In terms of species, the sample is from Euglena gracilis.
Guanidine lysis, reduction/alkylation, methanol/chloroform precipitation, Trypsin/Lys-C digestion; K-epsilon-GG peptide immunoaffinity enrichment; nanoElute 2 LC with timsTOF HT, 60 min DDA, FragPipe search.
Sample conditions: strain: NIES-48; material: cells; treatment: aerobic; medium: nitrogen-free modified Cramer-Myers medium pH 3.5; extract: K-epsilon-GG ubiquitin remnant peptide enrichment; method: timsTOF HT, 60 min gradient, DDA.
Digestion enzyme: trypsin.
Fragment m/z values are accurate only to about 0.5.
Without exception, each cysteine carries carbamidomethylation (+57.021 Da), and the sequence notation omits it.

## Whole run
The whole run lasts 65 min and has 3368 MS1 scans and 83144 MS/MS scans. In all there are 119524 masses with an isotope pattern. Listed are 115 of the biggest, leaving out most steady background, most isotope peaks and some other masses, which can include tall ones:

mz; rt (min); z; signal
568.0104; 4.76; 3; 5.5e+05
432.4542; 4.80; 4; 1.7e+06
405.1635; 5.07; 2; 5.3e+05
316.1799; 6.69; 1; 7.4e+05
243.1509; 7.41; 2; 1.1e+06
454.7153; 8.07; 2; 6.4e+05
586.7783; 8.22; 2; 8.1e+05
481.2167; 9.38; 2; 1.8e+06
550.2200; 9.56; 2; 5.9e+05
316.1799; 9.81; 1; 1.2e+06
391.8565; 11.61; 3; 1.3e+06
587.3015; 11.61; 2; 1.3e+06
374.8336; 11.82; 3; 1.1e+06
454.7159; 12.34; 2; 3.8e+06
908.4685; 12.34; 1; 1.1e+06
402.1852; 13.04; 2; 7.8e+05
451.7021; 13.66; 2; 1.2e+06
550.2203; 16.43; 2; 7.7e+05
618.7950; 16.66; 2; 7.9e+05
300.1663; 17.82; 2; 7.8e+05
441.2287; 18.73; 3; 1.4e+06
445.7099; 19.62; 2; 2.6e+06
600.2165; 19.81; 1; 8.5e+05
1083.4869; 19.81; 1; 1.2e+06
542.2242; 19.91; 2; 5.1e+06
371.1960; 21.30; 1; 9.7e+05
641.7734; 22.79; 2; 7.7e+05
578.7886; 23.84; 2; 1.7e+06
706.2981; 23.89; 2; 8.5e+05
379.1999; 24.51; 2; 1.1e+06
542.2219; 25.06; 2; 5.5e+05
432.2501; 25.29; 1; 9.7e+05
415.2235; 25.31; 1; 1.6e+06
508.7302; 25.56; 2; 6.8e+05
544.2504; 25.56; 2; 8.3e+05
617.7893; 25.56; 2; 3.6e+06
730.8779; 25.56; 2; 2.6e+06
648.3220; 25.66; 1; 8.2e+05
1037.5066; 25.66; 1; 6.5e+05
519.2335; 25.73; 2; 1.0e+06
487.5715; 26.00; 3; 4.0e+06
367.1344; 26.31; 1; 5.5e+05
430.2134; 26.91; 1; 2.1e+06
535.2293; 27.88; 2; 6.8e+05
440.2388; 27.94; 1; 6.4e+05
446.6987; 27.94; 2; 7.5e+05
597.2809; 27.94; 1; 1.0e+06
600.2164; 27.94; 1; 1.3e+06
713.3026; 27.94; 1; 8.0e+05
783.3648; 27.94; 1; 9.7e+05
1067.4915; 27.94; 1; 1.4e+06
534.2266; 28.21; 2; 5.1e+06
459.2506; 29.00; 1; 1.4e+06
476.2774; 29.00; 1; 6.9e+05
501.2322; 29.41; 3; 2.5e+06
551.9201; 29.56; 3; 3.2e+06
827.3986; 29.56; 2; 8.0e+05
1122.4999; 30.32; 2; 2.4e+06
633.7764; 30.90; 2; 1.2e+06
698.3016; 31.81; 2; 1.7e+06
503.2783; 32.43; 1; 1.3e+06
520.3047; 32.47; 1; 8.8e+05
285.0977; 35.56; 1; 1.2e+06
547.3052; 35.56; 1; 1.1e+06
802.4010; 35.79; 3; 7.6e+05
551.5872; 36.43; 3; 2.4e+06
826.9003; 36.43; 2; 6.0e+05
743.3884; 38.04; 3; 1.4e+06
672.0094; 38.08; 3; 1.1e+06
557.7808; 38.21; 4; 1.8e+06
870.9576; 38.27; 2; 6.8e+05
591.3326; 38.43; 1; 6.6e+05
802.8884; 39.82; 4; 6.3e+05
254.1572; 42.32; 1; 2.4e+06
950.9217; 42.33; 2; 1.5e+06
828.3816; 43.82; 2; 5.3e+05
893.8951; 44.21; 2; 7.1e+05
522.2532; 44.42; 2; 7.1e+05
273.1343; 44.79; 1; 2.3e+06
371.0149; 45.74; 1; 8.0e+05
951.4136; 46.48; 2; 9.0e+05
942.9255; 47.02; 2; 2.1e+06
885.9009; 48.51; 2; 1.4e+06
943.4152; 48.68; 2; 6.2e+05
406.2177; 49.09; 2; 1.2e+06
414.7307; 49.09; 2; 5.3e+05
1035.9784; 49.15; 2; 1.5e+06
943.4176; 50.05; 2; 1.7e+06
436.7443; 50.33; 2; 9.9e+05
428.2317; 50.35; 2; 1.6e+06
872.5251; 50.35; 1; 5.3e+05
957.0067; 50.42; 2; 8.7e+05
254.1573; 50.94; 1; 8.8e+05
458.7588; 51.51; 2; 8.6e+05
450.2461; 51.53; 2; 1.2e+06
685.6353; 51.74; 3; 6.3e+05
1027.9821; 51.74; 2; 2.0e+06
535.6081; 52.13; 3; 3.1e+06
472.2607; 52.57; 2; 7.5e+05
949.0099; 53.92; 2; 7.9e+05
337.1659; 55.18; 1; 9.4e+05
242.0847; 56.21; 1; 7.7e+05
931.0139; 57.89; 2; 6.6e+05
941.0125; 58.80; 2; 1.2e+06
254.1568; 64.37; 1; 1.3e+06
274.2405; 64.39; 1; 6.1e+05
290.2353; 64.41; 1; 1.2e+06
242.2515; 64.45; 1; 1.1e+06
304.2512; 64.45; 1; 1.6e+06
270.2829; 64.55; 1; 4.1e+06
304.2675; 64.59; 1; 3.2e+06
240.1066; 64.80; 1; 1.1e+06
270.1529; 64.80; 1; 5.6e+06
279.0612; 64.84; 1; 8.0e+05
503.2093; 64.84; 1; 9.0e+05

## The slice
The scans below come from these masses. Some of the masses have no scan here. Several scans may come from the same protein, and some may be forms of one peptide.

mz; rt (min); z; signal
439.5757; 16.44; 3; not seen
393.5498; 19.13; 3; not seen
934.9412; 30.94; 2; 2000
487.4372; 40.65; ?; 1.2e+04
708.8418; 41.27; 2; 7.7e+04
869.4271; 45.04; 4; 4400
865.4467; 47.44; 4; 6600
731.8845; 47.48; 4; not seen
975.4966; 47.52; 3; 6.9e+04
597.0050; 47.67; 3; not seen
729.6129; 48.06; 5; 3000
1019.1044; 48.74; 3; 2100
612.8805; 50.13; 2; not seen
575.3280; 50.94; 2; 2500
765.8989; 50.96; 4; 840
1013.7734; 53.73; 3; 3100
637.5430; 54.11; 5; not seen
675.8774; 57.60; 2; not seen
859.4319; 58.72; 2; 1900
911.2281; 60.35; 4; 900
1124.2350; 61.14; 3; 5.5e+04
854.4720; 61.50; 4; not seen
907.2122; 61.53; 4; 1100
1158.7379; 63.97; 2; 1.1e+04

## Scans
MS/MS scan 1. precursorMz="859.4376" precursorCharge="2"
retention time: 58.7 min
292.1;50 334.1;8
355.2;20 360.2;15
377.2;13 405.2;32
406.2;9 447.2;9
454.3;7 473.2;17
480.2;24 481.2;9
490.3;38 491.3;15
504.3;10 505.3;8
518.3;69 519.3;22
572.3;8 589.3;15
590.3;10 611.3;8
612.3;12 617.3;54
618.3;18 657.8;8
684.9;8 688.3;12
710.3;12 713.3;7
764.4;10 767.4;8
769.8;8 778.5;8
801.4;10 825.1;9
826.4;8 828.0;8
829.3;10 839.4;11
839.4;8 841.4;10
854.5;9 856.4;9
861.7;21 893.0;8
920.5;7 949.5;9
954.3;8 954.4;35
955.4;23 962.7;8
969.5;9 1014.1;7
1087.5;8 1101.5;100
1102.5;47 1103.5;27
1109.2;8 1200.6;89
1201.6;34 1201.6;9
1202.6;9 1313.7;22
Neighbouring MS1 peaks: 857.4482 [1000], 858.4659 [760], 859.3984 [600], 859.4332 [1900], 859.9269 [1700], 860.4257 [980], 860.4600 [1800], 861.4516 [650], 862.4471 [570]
Annotated peaks:
480.2  y(4)
611.3  y(5) +M
710.3  y(6) +V
839.4  y(7) +E
954.4  y(8) +D
1101.5  y(9) +F
1200.6  y(10) +V
1313.7  y(11) +L
657.8  y(11)^2
292.1  b(3) +YGA
405.2  b(4) +L
518.3  b(5) +L
617.3  b(6) +V
764.4  b(7) +F
377.2  a(4)
490.3  a(5)
589.3  a(6)
406.2  b(4) isotope
481.2  y(4) isotope
519.3  b(5) isotope
618.3  b(6) isotope
955.4  y(8) isotope
1102.5  y(9) isotope
1201.6  y(10) isotope
Proposed sequence: YGALLVFDEVMTGFR
Match confidence: near certain, 99%

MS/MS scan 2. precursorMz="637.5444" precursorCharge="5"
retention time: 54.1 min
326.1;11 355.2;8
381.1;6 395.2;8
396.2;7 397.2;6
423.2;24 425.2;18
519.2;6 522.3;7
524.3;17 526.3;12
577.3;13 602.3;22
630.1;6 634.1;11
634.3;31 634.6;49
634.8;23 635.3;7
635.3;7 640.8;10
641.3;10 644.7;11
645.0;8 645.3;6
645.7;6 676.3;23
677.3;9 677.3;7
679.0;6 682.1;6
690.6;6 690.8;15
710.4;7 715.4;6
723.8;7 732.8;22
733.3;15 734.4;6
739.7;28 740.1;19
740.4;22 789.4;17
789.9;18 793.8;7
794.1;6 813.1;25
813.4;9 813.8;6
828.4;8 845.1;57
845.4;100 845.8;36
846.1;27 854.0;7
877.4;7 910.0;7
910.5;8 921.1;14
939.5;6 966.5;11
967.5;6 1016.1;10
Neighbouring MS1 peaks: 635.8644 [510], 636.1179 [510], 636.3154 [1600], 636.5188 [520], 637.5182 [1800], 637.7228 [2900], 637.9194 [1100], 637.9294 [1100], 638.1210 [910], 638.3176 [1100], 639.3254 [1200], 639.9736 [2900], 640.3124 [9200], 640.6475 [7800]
Annotated peaks:
524.3  y(4)
740.4  y(6) +TD
877.4  y(7) +H
519.2  y(8)^2 +C
640.8  y(11)^2 +SGV
676.3  y(12)^2 +A
732.8  y(13)^2 +I
789.9  y(14)^2 +I
910.5  y(16)^2 +IK
966.5  y(17)^2 +L
813.1  y(22)^3
845.4  y(23)^3 +P
326.1  b(3) +EVP
425.2  b(4) +V
522.3  b(5) +P
740.1  b(14)^2
634.1  parent-18^5
Proposed sequence: EVPVPEPGYGQVLIKIIASGVCHTDLHVR
Match confidence: near certain, 99%

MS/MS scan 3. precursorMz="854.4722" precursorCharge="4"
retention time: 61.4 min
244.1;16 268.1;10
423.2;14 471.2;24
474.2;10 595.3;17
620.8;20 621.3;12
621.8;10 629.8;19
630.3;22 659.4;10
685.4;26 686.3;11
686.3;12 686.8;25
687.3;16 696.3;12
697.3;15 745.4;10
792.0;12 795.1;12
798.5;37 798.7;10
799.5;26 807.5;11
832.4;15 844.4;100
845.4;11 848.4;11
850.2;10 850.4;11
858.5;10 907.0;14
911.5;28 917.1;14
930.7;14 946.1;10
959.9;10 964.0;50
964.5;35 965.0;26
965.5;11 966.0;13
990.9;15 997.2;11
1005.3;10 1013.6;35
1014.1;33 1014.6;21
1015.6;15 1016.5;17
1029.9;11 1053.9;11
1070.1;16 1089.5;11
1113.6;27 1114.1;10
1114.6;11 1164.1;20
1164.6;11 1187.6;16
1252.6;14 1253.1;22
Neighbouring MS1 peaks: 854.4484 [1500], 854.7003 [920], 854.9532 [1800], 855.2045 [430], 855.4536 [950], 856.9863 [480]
Annotated peaks:
244.1  y(2) +PK
685.4  y(6)
798.5  y(7) +L
911.5  y(8) +I
964.0  y(17)^2
1013.6  y(18)^2 +V
1070.1  y(19)^2 +I
1113.6  y(20)^2 +S
1164.1  y(21)^2 +T
697.3  b(6)
844.4  b(7) +F
471.2  b(8)^2 +P
595.3  b(10)^2 +FT
1253.1  b(22)^2
850.2  parent-18^4
686.3  y(6) isotope
845.4  b(7) isotope
Proposed sequence: TNERPVFPFTSIVGQEEMKLSLILNVIDPK
Match confidence: very likely, 90%

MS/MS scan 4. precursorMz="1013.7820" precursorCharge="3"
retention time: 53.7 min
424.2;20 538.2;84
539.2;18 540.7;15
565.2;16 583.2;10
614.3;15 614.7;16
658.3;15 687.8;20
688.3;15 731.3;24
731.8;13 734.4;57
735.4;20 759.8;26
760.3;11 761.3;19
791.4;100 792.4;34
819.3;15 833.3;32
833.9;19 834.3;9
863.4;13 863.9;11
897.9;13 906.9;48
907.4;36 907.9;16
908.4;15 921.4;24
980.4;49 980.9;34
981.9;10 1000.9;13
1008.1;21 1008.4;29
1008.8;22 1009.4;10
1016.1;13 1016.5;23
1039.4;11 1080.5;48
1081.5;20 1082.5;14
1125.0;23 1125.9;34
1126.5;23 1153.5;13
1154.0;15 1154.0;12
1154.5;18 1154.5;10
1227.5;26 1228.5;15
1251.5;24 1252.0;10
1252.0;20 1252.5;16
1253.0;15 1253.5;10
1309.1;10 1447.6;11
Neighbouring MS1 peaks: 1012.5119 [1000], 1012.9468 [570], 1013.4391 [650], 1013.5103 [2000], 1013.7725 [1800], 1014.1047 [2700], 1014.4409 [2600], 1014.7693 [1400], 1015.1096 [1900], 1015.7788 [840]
Annotated peaks:
424.2  y(3) +NYK
538.2  y(4) +N
734.4  y(6) +PV
791.4  y(7) +G
1080.5  y(9) +CE
540.7  y(9)^2
1227.5  y(10) +F
614.3  y(10)^2
687.8  y(11)^2 +F
761.3  y(12)^2 +F
863.4  y(14)^2 +FG
1000.9  y(17)^2 +SGM
565.2  b(6)
1039.4  b(11)
1126.5  b(12) +S
658.3  b(14)^2 +GM
731.3  b(15)^2 +F
759.8  b(16)^2 +G
833.3  b(17)^2 +F
906.9  b(18)^2 +F
980.4  b(19)^2 +F
1125.0  b(21)^2 +CE
1154.0  b(22)^2 +G
1251.5  b(24)^2 +PV
897.9  b(18)-18^2
1008.1  parent-18^3
539.2  y(4) isotope
735.4  y(6) isotope
792.4  y(7) isotope
1081.5  y(9) isotope
1228.5  y(10) isotope
Proposed sequence: EAGHAVCGGSISGMFGFFFCEGPVNNYK
Match confidence: very likely, 90%

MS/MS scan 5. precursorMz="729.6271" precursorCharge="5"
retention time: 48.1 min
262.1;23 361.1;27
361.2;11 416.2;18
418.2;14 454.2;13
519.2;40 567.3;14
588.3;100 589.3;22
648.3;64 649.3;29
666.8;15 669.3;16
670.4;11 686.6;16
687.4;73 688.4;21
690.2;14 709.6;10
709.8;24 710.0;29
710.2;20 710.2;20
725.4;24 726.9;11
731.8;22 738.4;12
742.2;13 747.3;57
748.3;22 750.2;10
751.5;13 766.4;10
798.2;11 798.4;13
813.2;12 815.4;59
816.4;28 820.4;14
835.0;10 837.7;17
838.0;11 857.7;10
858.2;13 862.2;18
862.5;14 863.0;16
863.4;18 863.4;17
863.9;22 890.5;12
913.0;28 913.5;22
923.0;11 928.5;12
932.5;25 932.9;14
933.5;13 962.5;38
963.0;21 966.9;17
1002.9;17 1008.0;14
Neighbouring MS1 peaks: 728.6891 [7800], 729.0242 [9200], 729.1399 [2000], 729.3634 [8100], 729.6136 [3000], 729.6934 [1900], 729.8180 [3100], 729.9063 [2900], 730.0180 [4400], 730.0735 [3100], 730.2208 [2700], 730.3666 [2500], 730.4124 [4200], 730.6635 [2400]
Annotated peaks: no assignments
Proposed sequence: not identified

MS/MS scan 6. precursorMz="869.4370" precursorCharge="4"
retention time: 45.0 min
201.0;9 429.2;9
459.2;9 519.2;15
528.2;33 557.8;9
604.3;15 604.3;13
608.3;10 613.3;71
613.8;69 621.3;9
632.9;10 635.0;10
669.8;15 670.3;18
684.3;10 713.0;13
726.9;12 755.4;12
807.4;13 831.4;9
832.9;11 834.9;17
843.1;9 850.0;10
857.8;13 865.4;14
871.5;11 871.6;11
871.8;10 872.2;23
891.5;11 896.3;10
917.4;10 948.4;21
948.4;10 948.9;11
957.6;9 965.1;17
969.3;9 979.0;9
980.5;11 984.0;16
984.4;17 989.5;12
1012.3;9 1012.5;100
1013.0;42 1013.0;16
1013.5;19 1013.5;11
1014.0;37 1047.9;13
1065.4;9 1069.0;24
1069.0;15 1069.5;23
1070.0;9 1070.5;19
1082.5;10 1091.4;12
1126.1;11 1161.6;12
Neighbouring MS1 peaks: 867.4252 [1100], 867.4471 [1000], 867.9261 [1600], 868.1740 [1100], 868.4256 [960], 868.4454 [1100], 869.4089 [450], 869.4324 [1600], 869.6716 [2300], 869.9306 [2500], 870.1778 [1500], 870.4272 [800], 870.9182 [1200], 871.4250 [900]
Annotated peaks:
608.3  y(11)^2
948.4  y(18)^2
1069.0  y(21)^2 +LGA
1126.1  y(22)^2 +I
1161.6  y(23)^2 +A
459.2  b(4)
684.3  b(6) +KP
528.2  b(9)^2 +GQW
613.3  b(11)^2 +VA
984.0  y(19)^2 or b(19)^2
1012.5  y(20)^2 or b(20)^2
Proposed sequence: ETEVKPGQWVAILGACGGLGHVGVQYAKAM[Oxidation]GM[Oxidation]K
Match confidence: very likely, 90%

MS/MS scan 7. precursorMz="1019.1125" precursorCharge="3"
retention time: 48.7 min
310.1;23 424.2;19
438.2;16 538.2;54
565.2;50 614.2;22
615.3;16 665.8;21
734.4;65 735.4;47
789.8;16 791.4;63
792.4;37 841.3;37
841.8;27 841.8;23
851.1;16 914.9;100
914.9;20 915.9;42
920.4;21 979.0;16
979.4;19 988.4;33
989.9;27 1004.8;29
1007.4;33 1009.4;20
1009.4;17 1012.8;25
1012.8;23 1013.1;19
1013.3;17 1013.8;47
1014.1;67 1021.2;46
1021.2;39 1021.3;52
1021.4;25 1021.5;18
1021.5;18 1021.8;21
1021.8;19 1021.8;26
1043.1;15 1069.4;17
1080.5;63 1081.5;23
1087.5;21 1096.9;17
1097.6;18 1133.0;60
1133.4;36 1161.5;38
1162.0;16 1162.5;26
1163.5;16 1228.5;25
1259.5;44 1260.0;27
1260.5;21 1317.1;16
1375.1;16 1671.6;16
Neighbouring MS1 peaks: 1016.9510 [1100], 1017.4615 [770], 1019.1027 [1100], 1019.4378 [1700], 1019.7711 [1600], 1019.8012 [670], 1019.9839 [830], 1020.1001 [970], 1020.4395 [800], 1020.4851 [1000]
Compared with scan 4, this peptide measures about 15.99 Da heavier. Shared peaks include scan 4's b(6), y(3), y(4), y(6), y(7), y(9) and y(10)^2. Moved by the same mass, divided by the ion's charge: scan 4's b(14)^2 to 665.8, b(17)^2 to 841.3, b(18)^2 to 914.9, b(19)^2 to 988.4, b(21)^2 to 1133.0.
Annotated peaks:
310.1  y(2) +YK
424.2  y(3) +N
538.2  y(4) +N
734.4  y(6) +PV
791.4  y(7) +G
920.4  y(8) +E
1080.5  y(9) +C
614.2  y(10)^2 +F
789.8  y(13)^2 +GFF
1009.4  y(17)^2
565.2  b(6)
665.8  b(14)^2
841.3  b(17)^2 +FGF
914.9  b(18)^2 +F
988.4  b(19)^2 +F
1133.0  b(21)^2 +CE
1161.5  b(22)^2 +G
1259.5  b(24)^2 +PV
1021.4  b(11)-18
979.4  b(19)-18^2
438.2  a(5)
1013.1  parent-18^3
792.4  y(7) isotope
1081.5  y(9) isotope
Proposed sequence: EAGHAVCGGSISGM[Oxidation]FGFFFCEGPVNNYK
Match confidence: very likely, 90%

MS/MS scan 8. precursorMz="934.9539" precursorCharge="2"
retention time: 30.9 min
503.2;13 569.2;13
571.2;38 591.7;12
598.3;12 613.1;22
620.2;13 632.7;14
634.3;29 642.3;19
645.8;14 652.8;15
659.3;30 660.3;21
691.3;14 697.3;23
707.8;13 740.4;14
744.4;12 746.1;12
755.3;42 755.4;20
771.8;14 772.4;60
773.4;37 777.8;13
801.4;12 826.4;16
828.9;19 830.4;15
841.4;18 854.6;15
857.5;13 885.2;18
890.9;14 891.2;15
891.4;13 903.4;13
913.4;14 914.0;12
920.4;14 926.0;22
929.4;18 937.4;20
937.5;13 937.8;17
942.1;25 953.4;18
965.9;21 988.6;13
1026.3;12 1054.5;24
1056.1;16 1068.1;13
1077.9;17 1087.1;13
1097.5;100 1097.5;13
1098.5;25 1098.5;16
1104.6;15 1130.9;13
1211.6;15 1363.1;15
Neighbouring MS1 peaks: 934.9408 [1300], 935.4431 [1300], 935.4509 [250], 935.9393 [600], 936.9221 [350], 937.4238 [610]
Annotated peaks:
953.4  y(9)
1097.5  y(11) +GS
771.8  y(15)^2
659.3  b(6)
772.4  b(7) +I
571.2  b(5)-17
642.3  b(6)-17
755.3  b(7)-17
744.4  a(7)
801.4  a(8)
926.0  parent-18^2
773.4  b(7) isotope
Proposed sequence: VLNNM[Oxidation]AIGSSLYDEAGAK
Match confidence: very likely, 90%

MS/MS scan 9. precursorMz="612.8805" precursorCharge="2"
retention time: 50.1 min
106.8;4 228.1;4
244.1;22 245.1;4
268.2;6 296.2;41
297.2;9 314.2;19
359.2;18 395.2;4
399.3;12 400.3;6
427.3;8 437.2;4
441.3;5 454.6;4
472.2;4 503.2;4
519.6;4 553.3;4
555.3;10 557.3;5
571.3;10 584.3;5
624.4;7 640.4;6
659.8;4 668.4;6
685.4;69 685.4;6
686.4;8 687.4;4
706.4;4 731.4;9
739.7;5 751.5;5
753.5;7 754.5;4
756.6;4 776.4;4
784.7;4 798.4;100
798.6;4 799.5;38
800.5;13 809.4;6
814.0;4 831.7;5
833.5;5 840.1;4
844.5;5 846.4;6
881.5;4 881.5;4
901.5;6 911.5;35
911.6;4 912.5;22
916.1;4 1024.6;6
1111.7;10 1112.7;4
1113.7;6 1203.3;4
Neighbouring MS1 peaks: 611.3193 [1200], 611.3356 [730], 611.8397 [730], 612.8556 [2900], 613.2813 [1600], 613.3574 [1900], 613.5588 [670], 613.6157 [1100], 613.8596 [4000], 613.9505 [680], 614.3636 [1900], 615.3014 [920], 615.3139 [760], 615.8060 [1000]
Compared with scan 3, the neutral mass is about 2190.11 Da lighter. Recurring here: that scan's y(2), y(6), y(7) and y(8).
Annotated peaks:
244.1  y(2) +PK
359.2  y(3) +D
472.2  y(4) +I
571.3  y(5) +V
685.4  y(6) +N
798.4  y(7) +L
911.5  y(8) +I
1024.6  y(9) +L
1111.7  y(10) +S
314.2  b(3) +LSL
427.3  b(4) +I
753.5  b(7) +LNV
553.3  y(5)-18
668.4  y(6)-17
296.2  b(3)-18
399.3  a(4)
1112.7  y(10) isotope
Proposed sequence: LSLILNVIDPK
Match confidence: near certain, 99%

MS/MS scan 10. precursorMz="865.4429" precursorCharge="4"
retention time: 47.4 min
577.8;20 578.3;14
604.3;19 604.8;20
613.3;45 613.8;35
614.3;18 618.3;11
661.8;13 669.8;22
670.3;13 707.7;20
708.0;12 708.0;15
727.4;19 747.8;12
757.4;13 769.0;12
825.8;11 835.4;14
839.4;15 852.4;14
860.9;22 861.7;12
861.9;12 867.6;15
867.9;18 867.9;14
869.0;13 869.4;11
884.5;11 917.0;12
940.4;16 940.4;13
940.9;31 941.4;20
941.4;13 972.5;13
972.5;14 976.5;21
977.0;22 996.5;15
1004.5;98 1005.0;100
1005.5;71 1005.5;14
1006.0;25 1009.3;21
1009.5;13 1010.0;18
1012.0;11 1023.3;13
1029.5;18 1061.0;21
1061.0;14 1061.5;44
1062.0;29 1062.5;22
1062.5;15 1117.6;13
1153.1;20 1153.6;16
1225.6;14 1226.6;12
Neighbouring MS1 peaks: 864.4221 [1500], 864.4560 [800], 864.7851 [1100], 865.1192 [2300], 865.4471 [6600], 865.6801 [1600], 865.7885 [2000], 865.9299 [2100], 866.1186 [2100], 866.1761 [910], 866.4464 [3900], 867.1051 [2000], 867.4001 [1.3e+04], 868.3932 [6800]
Annotated peaks:
940.9  y(18)^2
1005.0  y(20)^2 +GA
1061.0  y(21)^2 +L
1117.6  y(22)^2 +I
1153.1  y(23)^2 +A
869.4  b(8)
1225.6  b(11) +WVA
613.3  b(11)^2
1226.6  b(11) isotope
Proposed sequence: ETEVKPGQWVAILGACGGLGHVGVQYAKAM[Oxidation]GMK
Match confidence: toss-up, 50%
Could also be: ETEVKPGQWVAILGACGGLGHVGVQYAKAMGM[Oxidation]K, toss-up, 40%

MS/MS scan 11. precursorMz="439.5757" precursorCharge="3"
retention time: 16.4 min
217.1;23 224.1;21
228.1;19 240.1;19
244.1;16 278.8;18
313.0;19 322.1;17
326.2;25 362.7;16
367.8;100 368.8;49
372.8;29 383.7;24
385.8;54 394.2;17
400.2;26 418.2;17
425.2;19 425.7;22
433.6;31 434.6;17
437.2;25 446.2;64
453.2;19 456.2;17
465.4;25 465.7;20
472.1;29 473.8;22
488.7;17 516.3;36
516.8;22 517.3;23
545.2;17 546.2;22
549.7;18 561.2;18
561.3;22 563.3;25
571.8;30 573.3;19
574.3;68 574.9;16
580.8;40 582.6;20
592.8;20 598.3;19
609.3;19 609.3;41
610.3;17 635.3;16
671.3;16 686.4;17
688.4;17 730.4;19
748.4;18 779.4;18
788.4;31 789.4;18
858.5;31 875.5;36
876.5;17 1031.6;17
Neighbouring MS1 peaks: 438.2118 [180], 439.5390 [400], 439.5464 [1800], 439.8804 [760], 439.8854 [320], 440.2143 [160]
Annotated peaks:
446.2  y(4)
574.3  y(5) +K
788.4  y(7) +TL
875.5  y(8) +S
1031.6  y(10) +GV
516.3  y(10)^2
580.8  y(11)^2 +E
609.3  y(12)^2 +G
571.8  b(12)^2 or y(11)-18^2
433.6  parent-18^3
789.4  y(7) isotope
876.5  y(8) isotope
Proposed sequence: VGEGVSTLKVGDR
Match confidence: very likely, 95%

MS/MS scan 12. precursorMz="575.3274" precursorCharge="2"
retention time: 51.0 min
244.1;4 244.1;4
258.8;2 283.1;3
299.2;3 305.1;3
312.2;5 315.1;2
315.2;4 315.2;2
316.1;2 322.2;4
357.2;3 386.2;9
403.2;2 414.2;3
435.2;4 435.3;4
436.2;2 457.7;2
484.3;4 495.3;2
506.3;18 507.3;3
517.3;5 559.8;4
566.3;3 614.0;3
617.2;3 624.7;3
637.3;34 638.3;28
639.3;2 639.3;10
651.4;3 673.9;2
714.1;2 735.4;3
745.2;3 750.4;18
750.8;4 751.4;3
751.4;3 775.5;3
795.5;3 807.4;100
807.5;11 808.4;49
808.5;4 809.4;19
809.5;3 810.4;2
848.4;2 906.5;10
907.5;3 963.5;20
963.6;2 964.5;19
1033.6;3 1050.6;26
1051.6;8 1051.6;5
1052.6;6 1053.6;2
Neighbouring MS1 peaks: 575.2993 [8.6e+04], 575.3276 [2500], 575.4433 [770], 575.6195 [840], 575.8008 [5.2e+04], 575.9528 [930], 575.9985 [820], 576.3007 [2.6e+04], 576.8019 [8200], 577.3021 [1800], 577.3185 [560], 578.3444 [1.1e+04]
Annotated peaks:
322.2  y(2) +FR
435.2  y(3) +L
506.3  y(4) +A
637.3  y(5) +M
750.4  y(6) +L
807.4  y(7) +G
906.5  y(8) +V
963.5  y(9) +G
1050.6  y(10) +S
244.1  b(3) +VSG
305.1  y(2)-17
1033.6  y(10)-17
495.3  b(6)-18
315.2  a(4)
507.3  y(4) isotope
907.5  y(8) isotope
1051.6  y(10) isotope
Proposed sequence: VSGVGLMALFR
Match confidence: near certain, 99%

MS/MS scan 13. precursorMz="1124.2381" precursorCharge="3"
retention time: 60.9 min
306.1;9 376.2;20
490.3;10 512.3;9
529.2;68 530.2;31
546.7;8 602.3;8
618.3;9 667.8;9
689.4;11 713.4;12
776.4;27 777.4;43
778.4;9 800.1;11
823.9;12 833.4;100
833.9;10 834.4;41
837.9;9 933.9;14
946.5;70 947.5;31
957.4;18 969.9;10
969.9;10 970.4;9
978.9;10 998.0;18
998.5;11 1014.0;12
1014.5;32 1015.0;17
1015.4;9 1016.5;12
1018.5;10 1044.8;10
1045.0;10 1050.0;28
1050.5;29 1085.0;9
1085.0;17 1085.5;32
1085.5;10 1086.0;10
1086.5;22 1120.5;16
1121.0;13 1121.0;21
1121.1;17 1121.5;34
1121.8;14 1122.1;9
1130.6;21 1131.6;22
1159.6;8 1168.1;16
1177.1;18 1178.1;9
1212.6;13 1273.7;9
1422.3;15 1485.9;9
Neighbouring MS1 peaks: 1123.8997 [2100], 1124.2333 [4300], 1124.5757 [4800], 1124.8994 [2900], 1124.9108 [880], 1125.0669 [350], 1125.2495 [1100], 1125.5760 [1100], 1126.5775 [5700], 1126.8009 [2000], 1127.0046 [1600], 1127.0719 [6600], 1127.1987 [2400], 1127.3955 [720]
Annotated peaks: no assignments
Proposed sequence: no reliable match

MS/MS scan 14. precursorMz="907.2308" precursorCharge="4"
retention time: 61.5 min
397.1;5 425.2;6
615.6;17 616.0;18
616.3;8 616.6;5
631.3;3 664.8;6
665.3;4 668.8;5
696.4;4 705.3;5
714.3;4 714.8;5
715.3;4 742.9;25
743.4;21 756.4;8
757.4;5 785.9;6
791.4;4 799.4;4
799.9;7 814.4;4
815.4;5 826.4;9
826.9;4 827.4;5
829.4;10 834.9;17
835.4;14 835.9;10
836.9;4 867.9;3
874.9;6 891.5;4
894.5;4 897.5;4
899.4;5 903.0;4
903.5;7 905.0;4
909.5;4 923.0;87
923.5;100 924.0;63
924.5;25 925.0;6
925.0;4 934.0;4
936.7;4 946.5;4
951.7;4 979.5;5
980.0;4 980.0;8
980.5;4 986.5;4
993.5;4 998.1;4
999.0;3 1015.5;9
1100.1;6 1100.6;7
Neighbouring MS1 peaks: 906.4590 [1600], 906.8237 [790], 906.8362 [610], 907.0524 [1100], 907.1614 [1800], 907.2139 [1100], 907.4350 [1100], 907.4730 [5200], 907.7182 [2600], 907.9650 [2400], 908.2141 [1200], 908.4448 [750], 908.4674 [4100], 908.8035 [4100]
Annotated peaks:
425.2  y(3) +LHR
756.4  y(6) +SMI
903.5  y(7) +F
923.5  y(16)^2
1015.5  y(18)^2 +AL
1100.1  y(20)^2 +GI
814.4  b(7)
742.9  b(14)^2
834.9  b(16)^2 +IA
615.6  y(16)^3 or y(10)^2
757.4  y(6) isotope
Proposed sequence: QGLDMLRPVGTCVGIALPPGEFSVDLFSMILHR
Match confidence: very likely, 90%

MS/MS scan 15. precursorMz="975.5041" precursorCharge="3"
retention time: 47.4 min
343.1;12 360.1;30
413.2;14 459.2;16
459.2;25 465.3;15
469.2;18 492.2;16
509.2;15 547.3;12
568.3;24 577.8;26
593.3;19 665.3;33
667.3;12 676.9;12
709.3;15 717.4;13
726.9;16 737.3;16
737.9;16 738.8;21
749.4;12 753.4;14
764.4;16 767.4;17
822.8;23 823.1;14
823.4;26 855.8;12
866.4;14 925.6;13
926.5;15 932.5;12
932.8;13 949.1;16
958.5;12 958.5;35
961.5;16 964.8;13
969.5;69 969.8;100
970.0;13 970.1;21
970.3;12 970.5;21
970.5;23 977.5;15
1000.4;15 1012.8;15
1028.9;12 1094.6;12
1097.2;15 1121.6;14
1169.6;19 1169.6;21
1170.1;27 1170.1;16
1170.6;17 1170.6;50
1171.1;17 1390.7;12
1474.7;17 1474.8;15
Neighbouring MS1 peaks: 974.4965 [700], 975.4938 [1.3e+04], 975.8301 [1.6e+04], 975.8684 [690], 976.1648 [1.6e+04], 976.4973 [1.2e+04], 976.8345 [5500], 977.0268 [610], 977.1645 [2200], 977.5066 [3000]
Annotated peaks:
509.2  y(4)
665.3  y(6) +GV
764.4  y(7) +V
958.5  y(9) +GH
593.3  y(12)^2 +GGL
709.3  y(14)^2 +AC
737.9  y(15)^2 +G
1170.1  y(23)^2
823.1  y(24)^3 +K
932.8  y(27)^3 +TEV
360.1  b(3) +ETE
459.2  b(4) +V
577.8  b(10)^2
1012.8  b(20)^2
667.3  b(6)-17
492.2  y(4)-17 or y(15)^3
1121.6  y(22)^2 or b(22)-18^2
969.8  parent-18^3
Proposed sequence: ETEVKPGQWVAILGACGGLGHVGVQYAK
Match confidence: near certain, 99%

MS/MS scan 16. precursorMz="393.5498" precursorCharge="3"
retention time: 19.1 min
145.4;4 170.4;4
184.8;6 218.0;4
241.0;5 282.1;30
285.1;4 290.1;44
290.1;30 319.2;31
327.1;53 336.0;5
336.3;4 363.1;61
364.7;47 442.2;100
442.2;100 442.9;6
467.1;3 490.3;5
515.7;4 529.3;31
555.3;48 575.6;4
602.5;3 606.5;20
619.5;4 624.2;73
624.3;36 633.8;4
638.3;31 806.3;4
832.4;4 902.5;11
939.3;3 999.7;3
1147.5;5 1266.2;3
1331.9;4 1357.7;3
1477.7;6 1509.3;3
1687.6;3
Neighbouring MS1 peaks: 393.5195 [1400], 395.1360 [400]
Annotated peaks:
442.2  y(4)
555.3  y(5) +L
282.1  b(3) +SGH
624.2  b(7)
364.7  y(7)^2 or y(11)^3
Proposed sequence: SGHAVGDLPGIR
Match confidence: very likely, 95%

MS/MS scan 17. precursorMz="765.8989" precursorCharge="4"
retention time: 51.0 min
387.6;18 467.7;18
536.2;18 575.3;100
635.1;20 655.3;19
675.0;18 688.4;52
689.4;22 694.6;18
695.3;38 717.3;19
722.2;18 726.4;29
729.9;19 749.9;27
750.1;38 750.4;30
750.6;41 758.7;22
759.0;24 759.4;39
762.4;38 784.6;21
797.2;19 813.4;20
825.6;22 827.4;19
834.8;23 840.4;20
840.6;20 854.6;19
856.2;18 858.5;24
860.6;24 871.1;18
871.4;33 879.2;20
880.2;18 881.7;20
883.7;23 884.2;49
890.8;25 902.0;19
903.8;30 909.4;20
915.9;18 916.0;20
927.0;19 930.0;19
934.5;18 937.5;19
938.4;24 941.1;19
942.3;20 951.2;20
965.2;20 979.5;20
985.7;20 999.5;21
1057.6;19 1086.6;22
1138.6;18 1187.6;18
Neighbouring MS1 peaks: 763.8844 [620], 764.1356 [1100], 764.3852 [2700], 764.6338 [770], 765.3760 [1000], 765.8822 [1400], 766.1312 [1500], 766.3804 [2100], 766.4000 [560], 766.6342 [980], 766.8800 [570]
Annotated peaks: no assignments
Proposed sequence: unidentified

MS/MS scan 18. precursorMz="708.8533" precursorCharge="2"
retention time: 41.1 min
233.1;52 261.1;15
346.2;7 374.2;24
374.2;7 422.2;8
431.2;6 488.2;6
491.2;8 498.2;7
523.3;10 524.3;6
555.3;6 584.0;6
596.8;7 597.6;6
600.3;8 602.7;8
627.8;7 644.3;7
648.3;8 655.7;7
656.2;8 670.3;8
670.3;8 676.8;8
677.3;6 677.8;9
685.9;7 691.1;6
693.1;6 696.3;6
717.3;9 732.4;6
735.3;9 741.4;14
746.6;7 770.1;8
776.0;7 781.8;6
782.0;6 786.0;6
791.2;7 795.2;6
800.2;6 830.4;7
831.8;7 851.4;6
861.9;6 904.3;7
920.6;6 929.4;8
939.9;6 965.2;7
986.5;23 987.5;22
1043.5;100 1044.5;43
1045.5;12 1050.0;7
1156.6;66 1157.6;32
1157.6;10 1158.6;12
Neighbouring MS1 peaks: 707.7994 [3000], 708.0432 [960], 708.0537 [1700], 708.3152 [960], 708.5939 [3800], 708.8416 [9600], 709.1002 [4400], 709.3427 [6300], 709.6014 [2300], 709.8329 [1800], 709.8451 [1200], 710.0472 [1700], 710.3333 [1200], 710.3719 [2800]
Annotated peaks:
422.2  y(3) +FQK
523.3  y(4) +T
670.3  y(5) +F
741.4  y(6) +A
929.4  y(8) +GM
986.5  y(9) +G
1043.5  y(10) +G
1156.6  y(11) +I
261.1  b(2) +M[Oxidation]I
374.2  b(3) +I
431.2  b(4) +G
488.2  b(5) +G
233.1  a(2)
346.2  a(3)
648.3  a(7)
1044.5  y(10) isotope
1157.6  y(11) isotope
Proposed sequence: M[Oxidation]IIGGGMAFTFQK
Match confidence: near certain, 99%

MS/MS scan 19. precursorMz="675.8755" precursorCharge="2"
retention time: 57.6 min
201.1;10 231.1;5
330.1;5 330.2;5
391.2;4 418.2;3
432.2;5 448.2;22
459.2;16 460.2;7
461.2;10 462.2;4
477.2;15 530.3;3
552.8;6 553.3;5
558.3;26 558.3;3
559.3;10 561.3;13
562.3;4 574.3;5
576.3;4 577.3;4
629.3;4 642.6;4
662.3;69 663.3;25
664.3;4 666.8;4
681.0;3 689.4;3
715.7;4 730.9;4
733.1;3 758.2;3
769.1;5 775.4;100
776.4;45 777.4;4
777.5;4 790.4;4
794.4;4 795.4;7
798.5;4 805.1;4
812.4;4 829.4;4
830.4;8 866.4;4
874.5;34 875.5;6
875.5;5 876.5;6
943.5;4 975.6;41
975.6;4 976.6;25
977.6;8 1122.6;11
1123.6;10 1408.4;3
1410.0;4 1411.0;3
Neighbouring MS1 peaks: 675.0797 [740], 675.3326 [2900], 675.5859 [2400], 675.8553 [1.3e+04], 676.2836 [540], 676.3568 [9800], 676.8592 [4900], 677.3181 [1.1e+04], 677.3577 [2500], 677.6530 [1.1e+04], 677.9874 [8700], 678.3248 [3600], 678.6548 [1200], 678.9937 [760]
Annotated peaks:
448.2  y(3) +CLR
561.3  y(4) +L
662.3  y(5) +T
775.4  y(6) +I
874.5  y(7) +V
975.6  y(8) +T
1122.6  y(9) +F
477.2  b(4)
576.3  b(5) +V
689.4  b(6) +I
790.4  b(7) +T
459.2  b(4)-18
558.3  b(5)-18
201.1  a(2)
666.8  parent-18^2
562.3  y(4) isotope
663.3  y(5) isotope
776.4  y(6) isotope
1123.6  y(9) isotope
Proposed sequence: DIFTVITLCLR
Match confidence: near certain, 99%

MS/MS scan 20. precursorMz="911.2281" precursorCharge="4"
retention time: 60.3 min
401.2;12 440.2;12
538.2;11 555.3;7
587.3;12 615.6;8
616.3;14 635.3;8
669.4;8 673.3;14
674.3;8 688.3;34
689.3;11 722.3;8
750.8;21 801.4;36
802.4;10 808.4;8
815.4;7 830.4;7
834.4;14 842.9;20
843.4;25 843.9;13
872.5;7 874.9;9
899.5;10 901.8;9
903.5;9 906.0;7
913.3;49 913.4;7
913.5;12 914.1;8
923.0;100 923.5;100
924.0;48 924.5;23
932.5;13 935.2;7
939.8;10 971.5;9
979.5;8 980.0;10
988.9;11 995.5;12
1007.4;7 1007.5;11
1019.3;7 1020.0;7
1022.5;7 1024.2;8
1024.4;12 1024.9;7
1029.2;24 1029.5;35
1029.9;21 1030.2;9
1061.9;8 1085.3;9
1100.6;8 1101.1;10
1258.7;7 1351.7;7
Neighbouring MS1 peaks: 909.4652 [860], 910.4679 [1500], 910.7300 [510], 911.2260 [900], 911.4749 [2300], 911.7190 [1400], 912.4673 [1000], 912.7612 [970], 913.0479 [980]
Relative to scan 14, the neutral mass is about 15.99 Da heavier. Recurring here: that scan's y(7). Moved by the same mass, divided by the ion's charge: scan 14's b(7) to 830.4, b(14)^2 to 750.8.
Annotated peaks:
538.2  y(4)
669.4  y(5) +M
903.5  y(7) +FS
923.0  y(16)^2
980.0  y(17)^2 +L
1100.6  y(20)^2 +GIA
906.0  y(25)^3
830.4  b(7)
722.3  b(13)^2
750.8  b(14)^2 +G
843.4  b(16)^2 +IA
899.5  b(17)^2 or a(8)
Proposed sequence: QGLDM[Oxidation]LRPVGTCVGIALPPGEFSVDLFSMILHR
Match confidence: near certain, 99%

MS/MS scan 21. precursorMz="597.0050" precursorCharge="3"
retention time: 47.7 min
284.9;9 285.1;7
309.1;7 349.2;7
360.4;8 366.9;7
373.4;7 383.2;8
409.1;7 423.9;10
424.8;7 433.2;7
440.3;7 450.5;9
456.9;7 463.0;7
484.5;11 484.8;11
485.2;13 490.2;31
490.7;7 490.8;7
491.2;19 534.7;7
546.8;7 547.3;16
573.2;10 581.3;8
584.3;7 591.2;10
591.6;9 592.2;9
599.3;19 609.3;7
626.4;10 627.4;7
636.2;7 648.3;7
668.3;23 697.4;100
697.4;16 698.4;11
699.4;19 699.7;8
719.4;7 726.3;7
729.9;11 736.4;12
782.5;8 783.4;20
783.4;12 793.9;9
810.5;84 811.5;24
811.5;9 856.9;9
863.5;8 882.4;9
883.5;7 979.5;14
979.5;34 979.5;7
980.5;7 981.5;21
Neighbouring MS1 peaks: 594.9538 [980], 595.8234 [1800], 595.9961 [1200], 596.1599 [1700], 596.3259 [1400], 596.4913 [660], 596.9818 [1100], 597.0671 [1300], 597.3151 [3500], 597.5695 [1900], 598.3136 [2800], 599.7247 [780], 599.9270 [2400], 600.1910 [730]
Annotated peaks:
668.3  y(6)
783.4  y(7) +D
882.4  y(8) +V
979.5  y(9) +P
490.2  y(9)^2
547.3  y(10)^2 +L
485.2  b(5)
697.4  b(7) +IV
349.2  b(7)^2
810.5  b(8) +L
581.3  b(6)-17
591.2  parent-18^3
811.5  b(8) isotope
Proposed sequence: AKGVEIVLPVDFVTSSK
Match confidence: very likely, 90%

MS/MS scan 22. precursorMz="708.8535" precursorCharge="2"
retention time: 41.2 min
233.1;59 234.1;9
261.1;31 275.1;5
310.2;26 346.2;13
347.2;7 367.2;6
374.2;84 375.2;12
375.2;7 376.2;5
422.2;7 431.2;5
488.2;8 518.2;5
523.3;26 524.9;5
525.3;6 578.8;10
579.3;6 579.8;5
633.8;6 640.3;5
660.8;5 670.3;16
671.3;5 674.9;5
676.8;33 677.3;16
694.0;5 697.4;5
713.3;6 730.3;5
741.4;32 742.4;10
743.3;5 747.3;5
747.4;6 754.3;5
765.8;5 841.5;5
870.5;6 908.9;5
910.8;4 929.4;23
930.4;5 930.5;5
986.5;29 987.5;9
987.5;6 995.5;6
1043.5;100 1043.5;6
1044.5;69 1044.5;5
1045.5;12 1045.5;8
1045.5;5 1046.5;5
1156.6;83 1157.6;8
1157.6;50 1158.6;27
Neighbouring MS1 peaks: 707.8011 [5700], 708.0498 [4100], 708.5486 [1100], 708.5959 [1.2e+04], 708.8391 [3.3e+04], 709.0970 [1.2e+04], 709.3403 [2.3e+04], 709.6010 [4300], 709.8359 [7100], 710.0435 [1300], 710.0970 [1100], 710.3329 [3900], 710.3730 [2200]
The same precursor as scan 18 and at about the same time. Shared peaks include that scan's y(3), y(4), y(5), y(6), y(8), y(9), y(10) and y(11).
Annotated peaks:
275.1  y(2) +QK
422.2  y(3) +F
523.3  y(4) +T
670.3  y(5) +F
741.4  y(6) +A
929.4  y(8) +GM
986.5  y(9) +G
1043.5  y(10) +G
1156.6  y(11) +I
578.8  y(11)^2
261.1  b(2) +M[Oxidation]I
374.2  b(3) +I
431.2  b(4) +G
488.2  b(5) +G
747.4  b(8) +GMA
995.5  b(10) +FT
233.1  a(2)
346.2  a(3)
375.2  b(3) isotope
671.3  y(5) isotope
742.4  y(6) isotope
930.4  y(8) isotope
987.5  y(9) isotope
1157.6  y(11) isotope
Proposed sequence: M[Oxidation]IIGGGMAFTFQK
Match confidence: near certain, 99%

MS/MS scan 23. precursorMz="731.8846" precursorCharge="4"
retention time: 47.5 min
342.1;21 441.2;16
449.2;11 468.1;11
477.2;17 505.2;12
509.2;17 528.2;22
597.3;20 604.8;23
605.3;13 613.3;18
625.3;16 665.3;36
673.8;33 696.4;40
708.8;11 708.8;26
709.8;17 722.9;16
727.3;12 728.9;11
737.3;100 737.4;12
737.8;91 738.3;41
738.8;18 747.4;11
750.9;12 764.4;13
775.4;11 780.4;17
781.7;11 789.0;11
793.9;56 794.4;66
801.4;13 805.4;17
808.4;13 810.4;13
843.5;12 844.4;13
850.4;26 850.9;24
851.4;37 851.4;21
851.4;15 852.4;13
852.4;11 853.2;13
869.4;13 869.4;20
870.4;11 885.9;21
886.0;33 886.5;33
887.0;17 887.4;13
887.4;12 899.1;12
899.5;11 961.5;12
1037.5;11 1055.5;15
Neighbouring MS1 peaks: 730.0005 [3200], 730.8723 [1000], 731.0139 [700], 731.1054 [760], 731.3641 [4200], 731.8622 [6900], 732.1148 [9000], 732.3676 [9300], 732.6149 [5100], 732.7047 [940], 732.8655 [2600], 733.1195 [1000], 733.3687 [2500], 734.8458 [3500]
Same neutral mass as scan 15, in a different charge state and at about the same time. Recurring here: that scan's y(4), y(6), y(7) and y(14)^2.
Annotated peaks:
509.2  y(4)
665.3  y(6) +GV
764.4  y(7) +V
708.8  y(14)^2
737.3  y(15)^2 +G
794.4  y(16)^2 +L
850.4  y(17)^2 +I
886.5  y(18)^2 +A
869.4  b(8)
1055.5  b(9) +W
528.2  b(9)^2
613.3  b(11)^2 +VA
342.1  b(3)-18
441.2  b(4)-18
851.4  b(8)-18
1037.5  b(9)-18
899.1  b(17)^2 or y(26)^3
Proposed sequence: ETEVKPGQWVAILGACGGLGHVGVQYAK
Match confidence: near certain, 99%

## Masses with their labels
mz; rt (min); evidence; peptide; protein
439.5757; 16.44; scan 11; VGEGVSTLKVGDR; Adh
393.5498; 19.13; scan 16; SGHAVGDLPGIR; 40S small subunit ribosomal protein uS12 (A0A7L5NU56)
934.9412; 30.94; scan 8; VLNNM[Oxidation]AIGSSLYDEAGAK; PGKP
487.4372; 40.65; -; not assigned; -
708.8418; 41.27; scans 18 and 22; M[Oxidation]IIGGGMAFTFQK; PGKP
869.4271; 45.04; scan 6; ETEVKPGQWVAILGACGGLGHVGVQYAKAM[Oxidation]GM[Oxidation]K; Adh
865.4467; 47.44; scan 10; ETEVKPGQWVAILGACGGLGHVGVQYAKAM[Oxidation]GMK (site uncertain); Adh
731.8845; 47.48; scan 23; ETEVKPGQWVAILGACGGLGHVGVQYAK; Adh
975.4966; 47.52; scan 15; ETEVKPGQWVAILGACGGLGHVGVQYAK; Adh
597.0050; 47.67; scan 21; AKGVEIVLPVDFVTSSK; PGKP
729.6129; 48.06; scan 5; not assigned; -
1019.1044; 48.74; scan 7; EAGHAVCGGSISGM[Oxidation]FGFFFCEGPVNNYK; glutamate-1-semialdehyde 2,1-aminomutase (A0A1L3A3C6)
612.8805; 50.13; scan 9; LSLILNVIDPK; chlI
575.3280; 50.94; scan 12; VSGVGLMALFR; 40S small subunit ribosomal protein uS12 (A0A7L5NU56)
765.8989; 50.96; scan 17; not assigned; -
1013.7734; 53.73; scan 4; EAGHAVCGGSISGMFGFFFCEGPVNNYK; glutamate-1-semialdehyde 2,1-aminomutase (A0A1L3A3C6)
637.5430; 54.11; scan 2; EVPVPEPGYGQVLIKIIASGVCHTDLHVR; Adh
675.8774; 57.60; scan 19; DIFTVITLCLR; chlI
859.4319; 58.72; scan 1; YGALLVFDEVMTGFR; glutamate-1-semialdehyde 2,1-aminomutase (A0A1L3A3C6)
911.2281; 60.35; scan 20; QGLDM[Oxidation]LRPVGTCVGIALPPGEFSVDLFSMILHR; Adh
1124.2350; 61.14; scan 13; not assigned; -
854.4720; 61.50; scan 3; TNERPVFPFTSIVGQEEMKLSLILNVIDPK; chlI
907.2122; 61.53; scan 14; QGLDMLRPVGTCVGIALPPGEFSVDLFSMILHR; Adh
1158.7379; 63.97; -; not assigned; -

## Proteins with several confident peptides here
- Scans 1, 4 and 7: 2 peptides of glutamate-1-semialdehyde 2,1-aminomutase (A0A1L3A3C6, Euglena gracilis). These scans cover residues 358-372 and 469-496 of its 552 residues.
- Scans 2, 6, 10, 11, 14, 15, 20 and 23: 5 peptides of alcohol dehydrogenase (Adh, B8QU18, Euglena gracilis). These scans cover residues 17-45, 70-82, 159-191 and 253-285 of its 346 residues.
- Scans 3, 9 and 19: 3 peptides of Magnesium-chelatase subunit ChlI (chlI, P31205, Euglena gracilis). These scans cover residues 5-34 and 311-321 of its 348 residues.
- Scans 8, 18, 21 and 22: 3 peptides of Phosphoglycerate kinase (PGKP, Q66PT3, Euglena gracilis). These scans cover residues 4-20 and 390-420 of its 1000 residues.
- Scans 12 and 16: 2 peptides of 40S small subunit ribosomal protein uS12 (A0A7L5NU56, Euglena gracilis). These scans cover residues 108-119 and 125-135 of its 143 residues.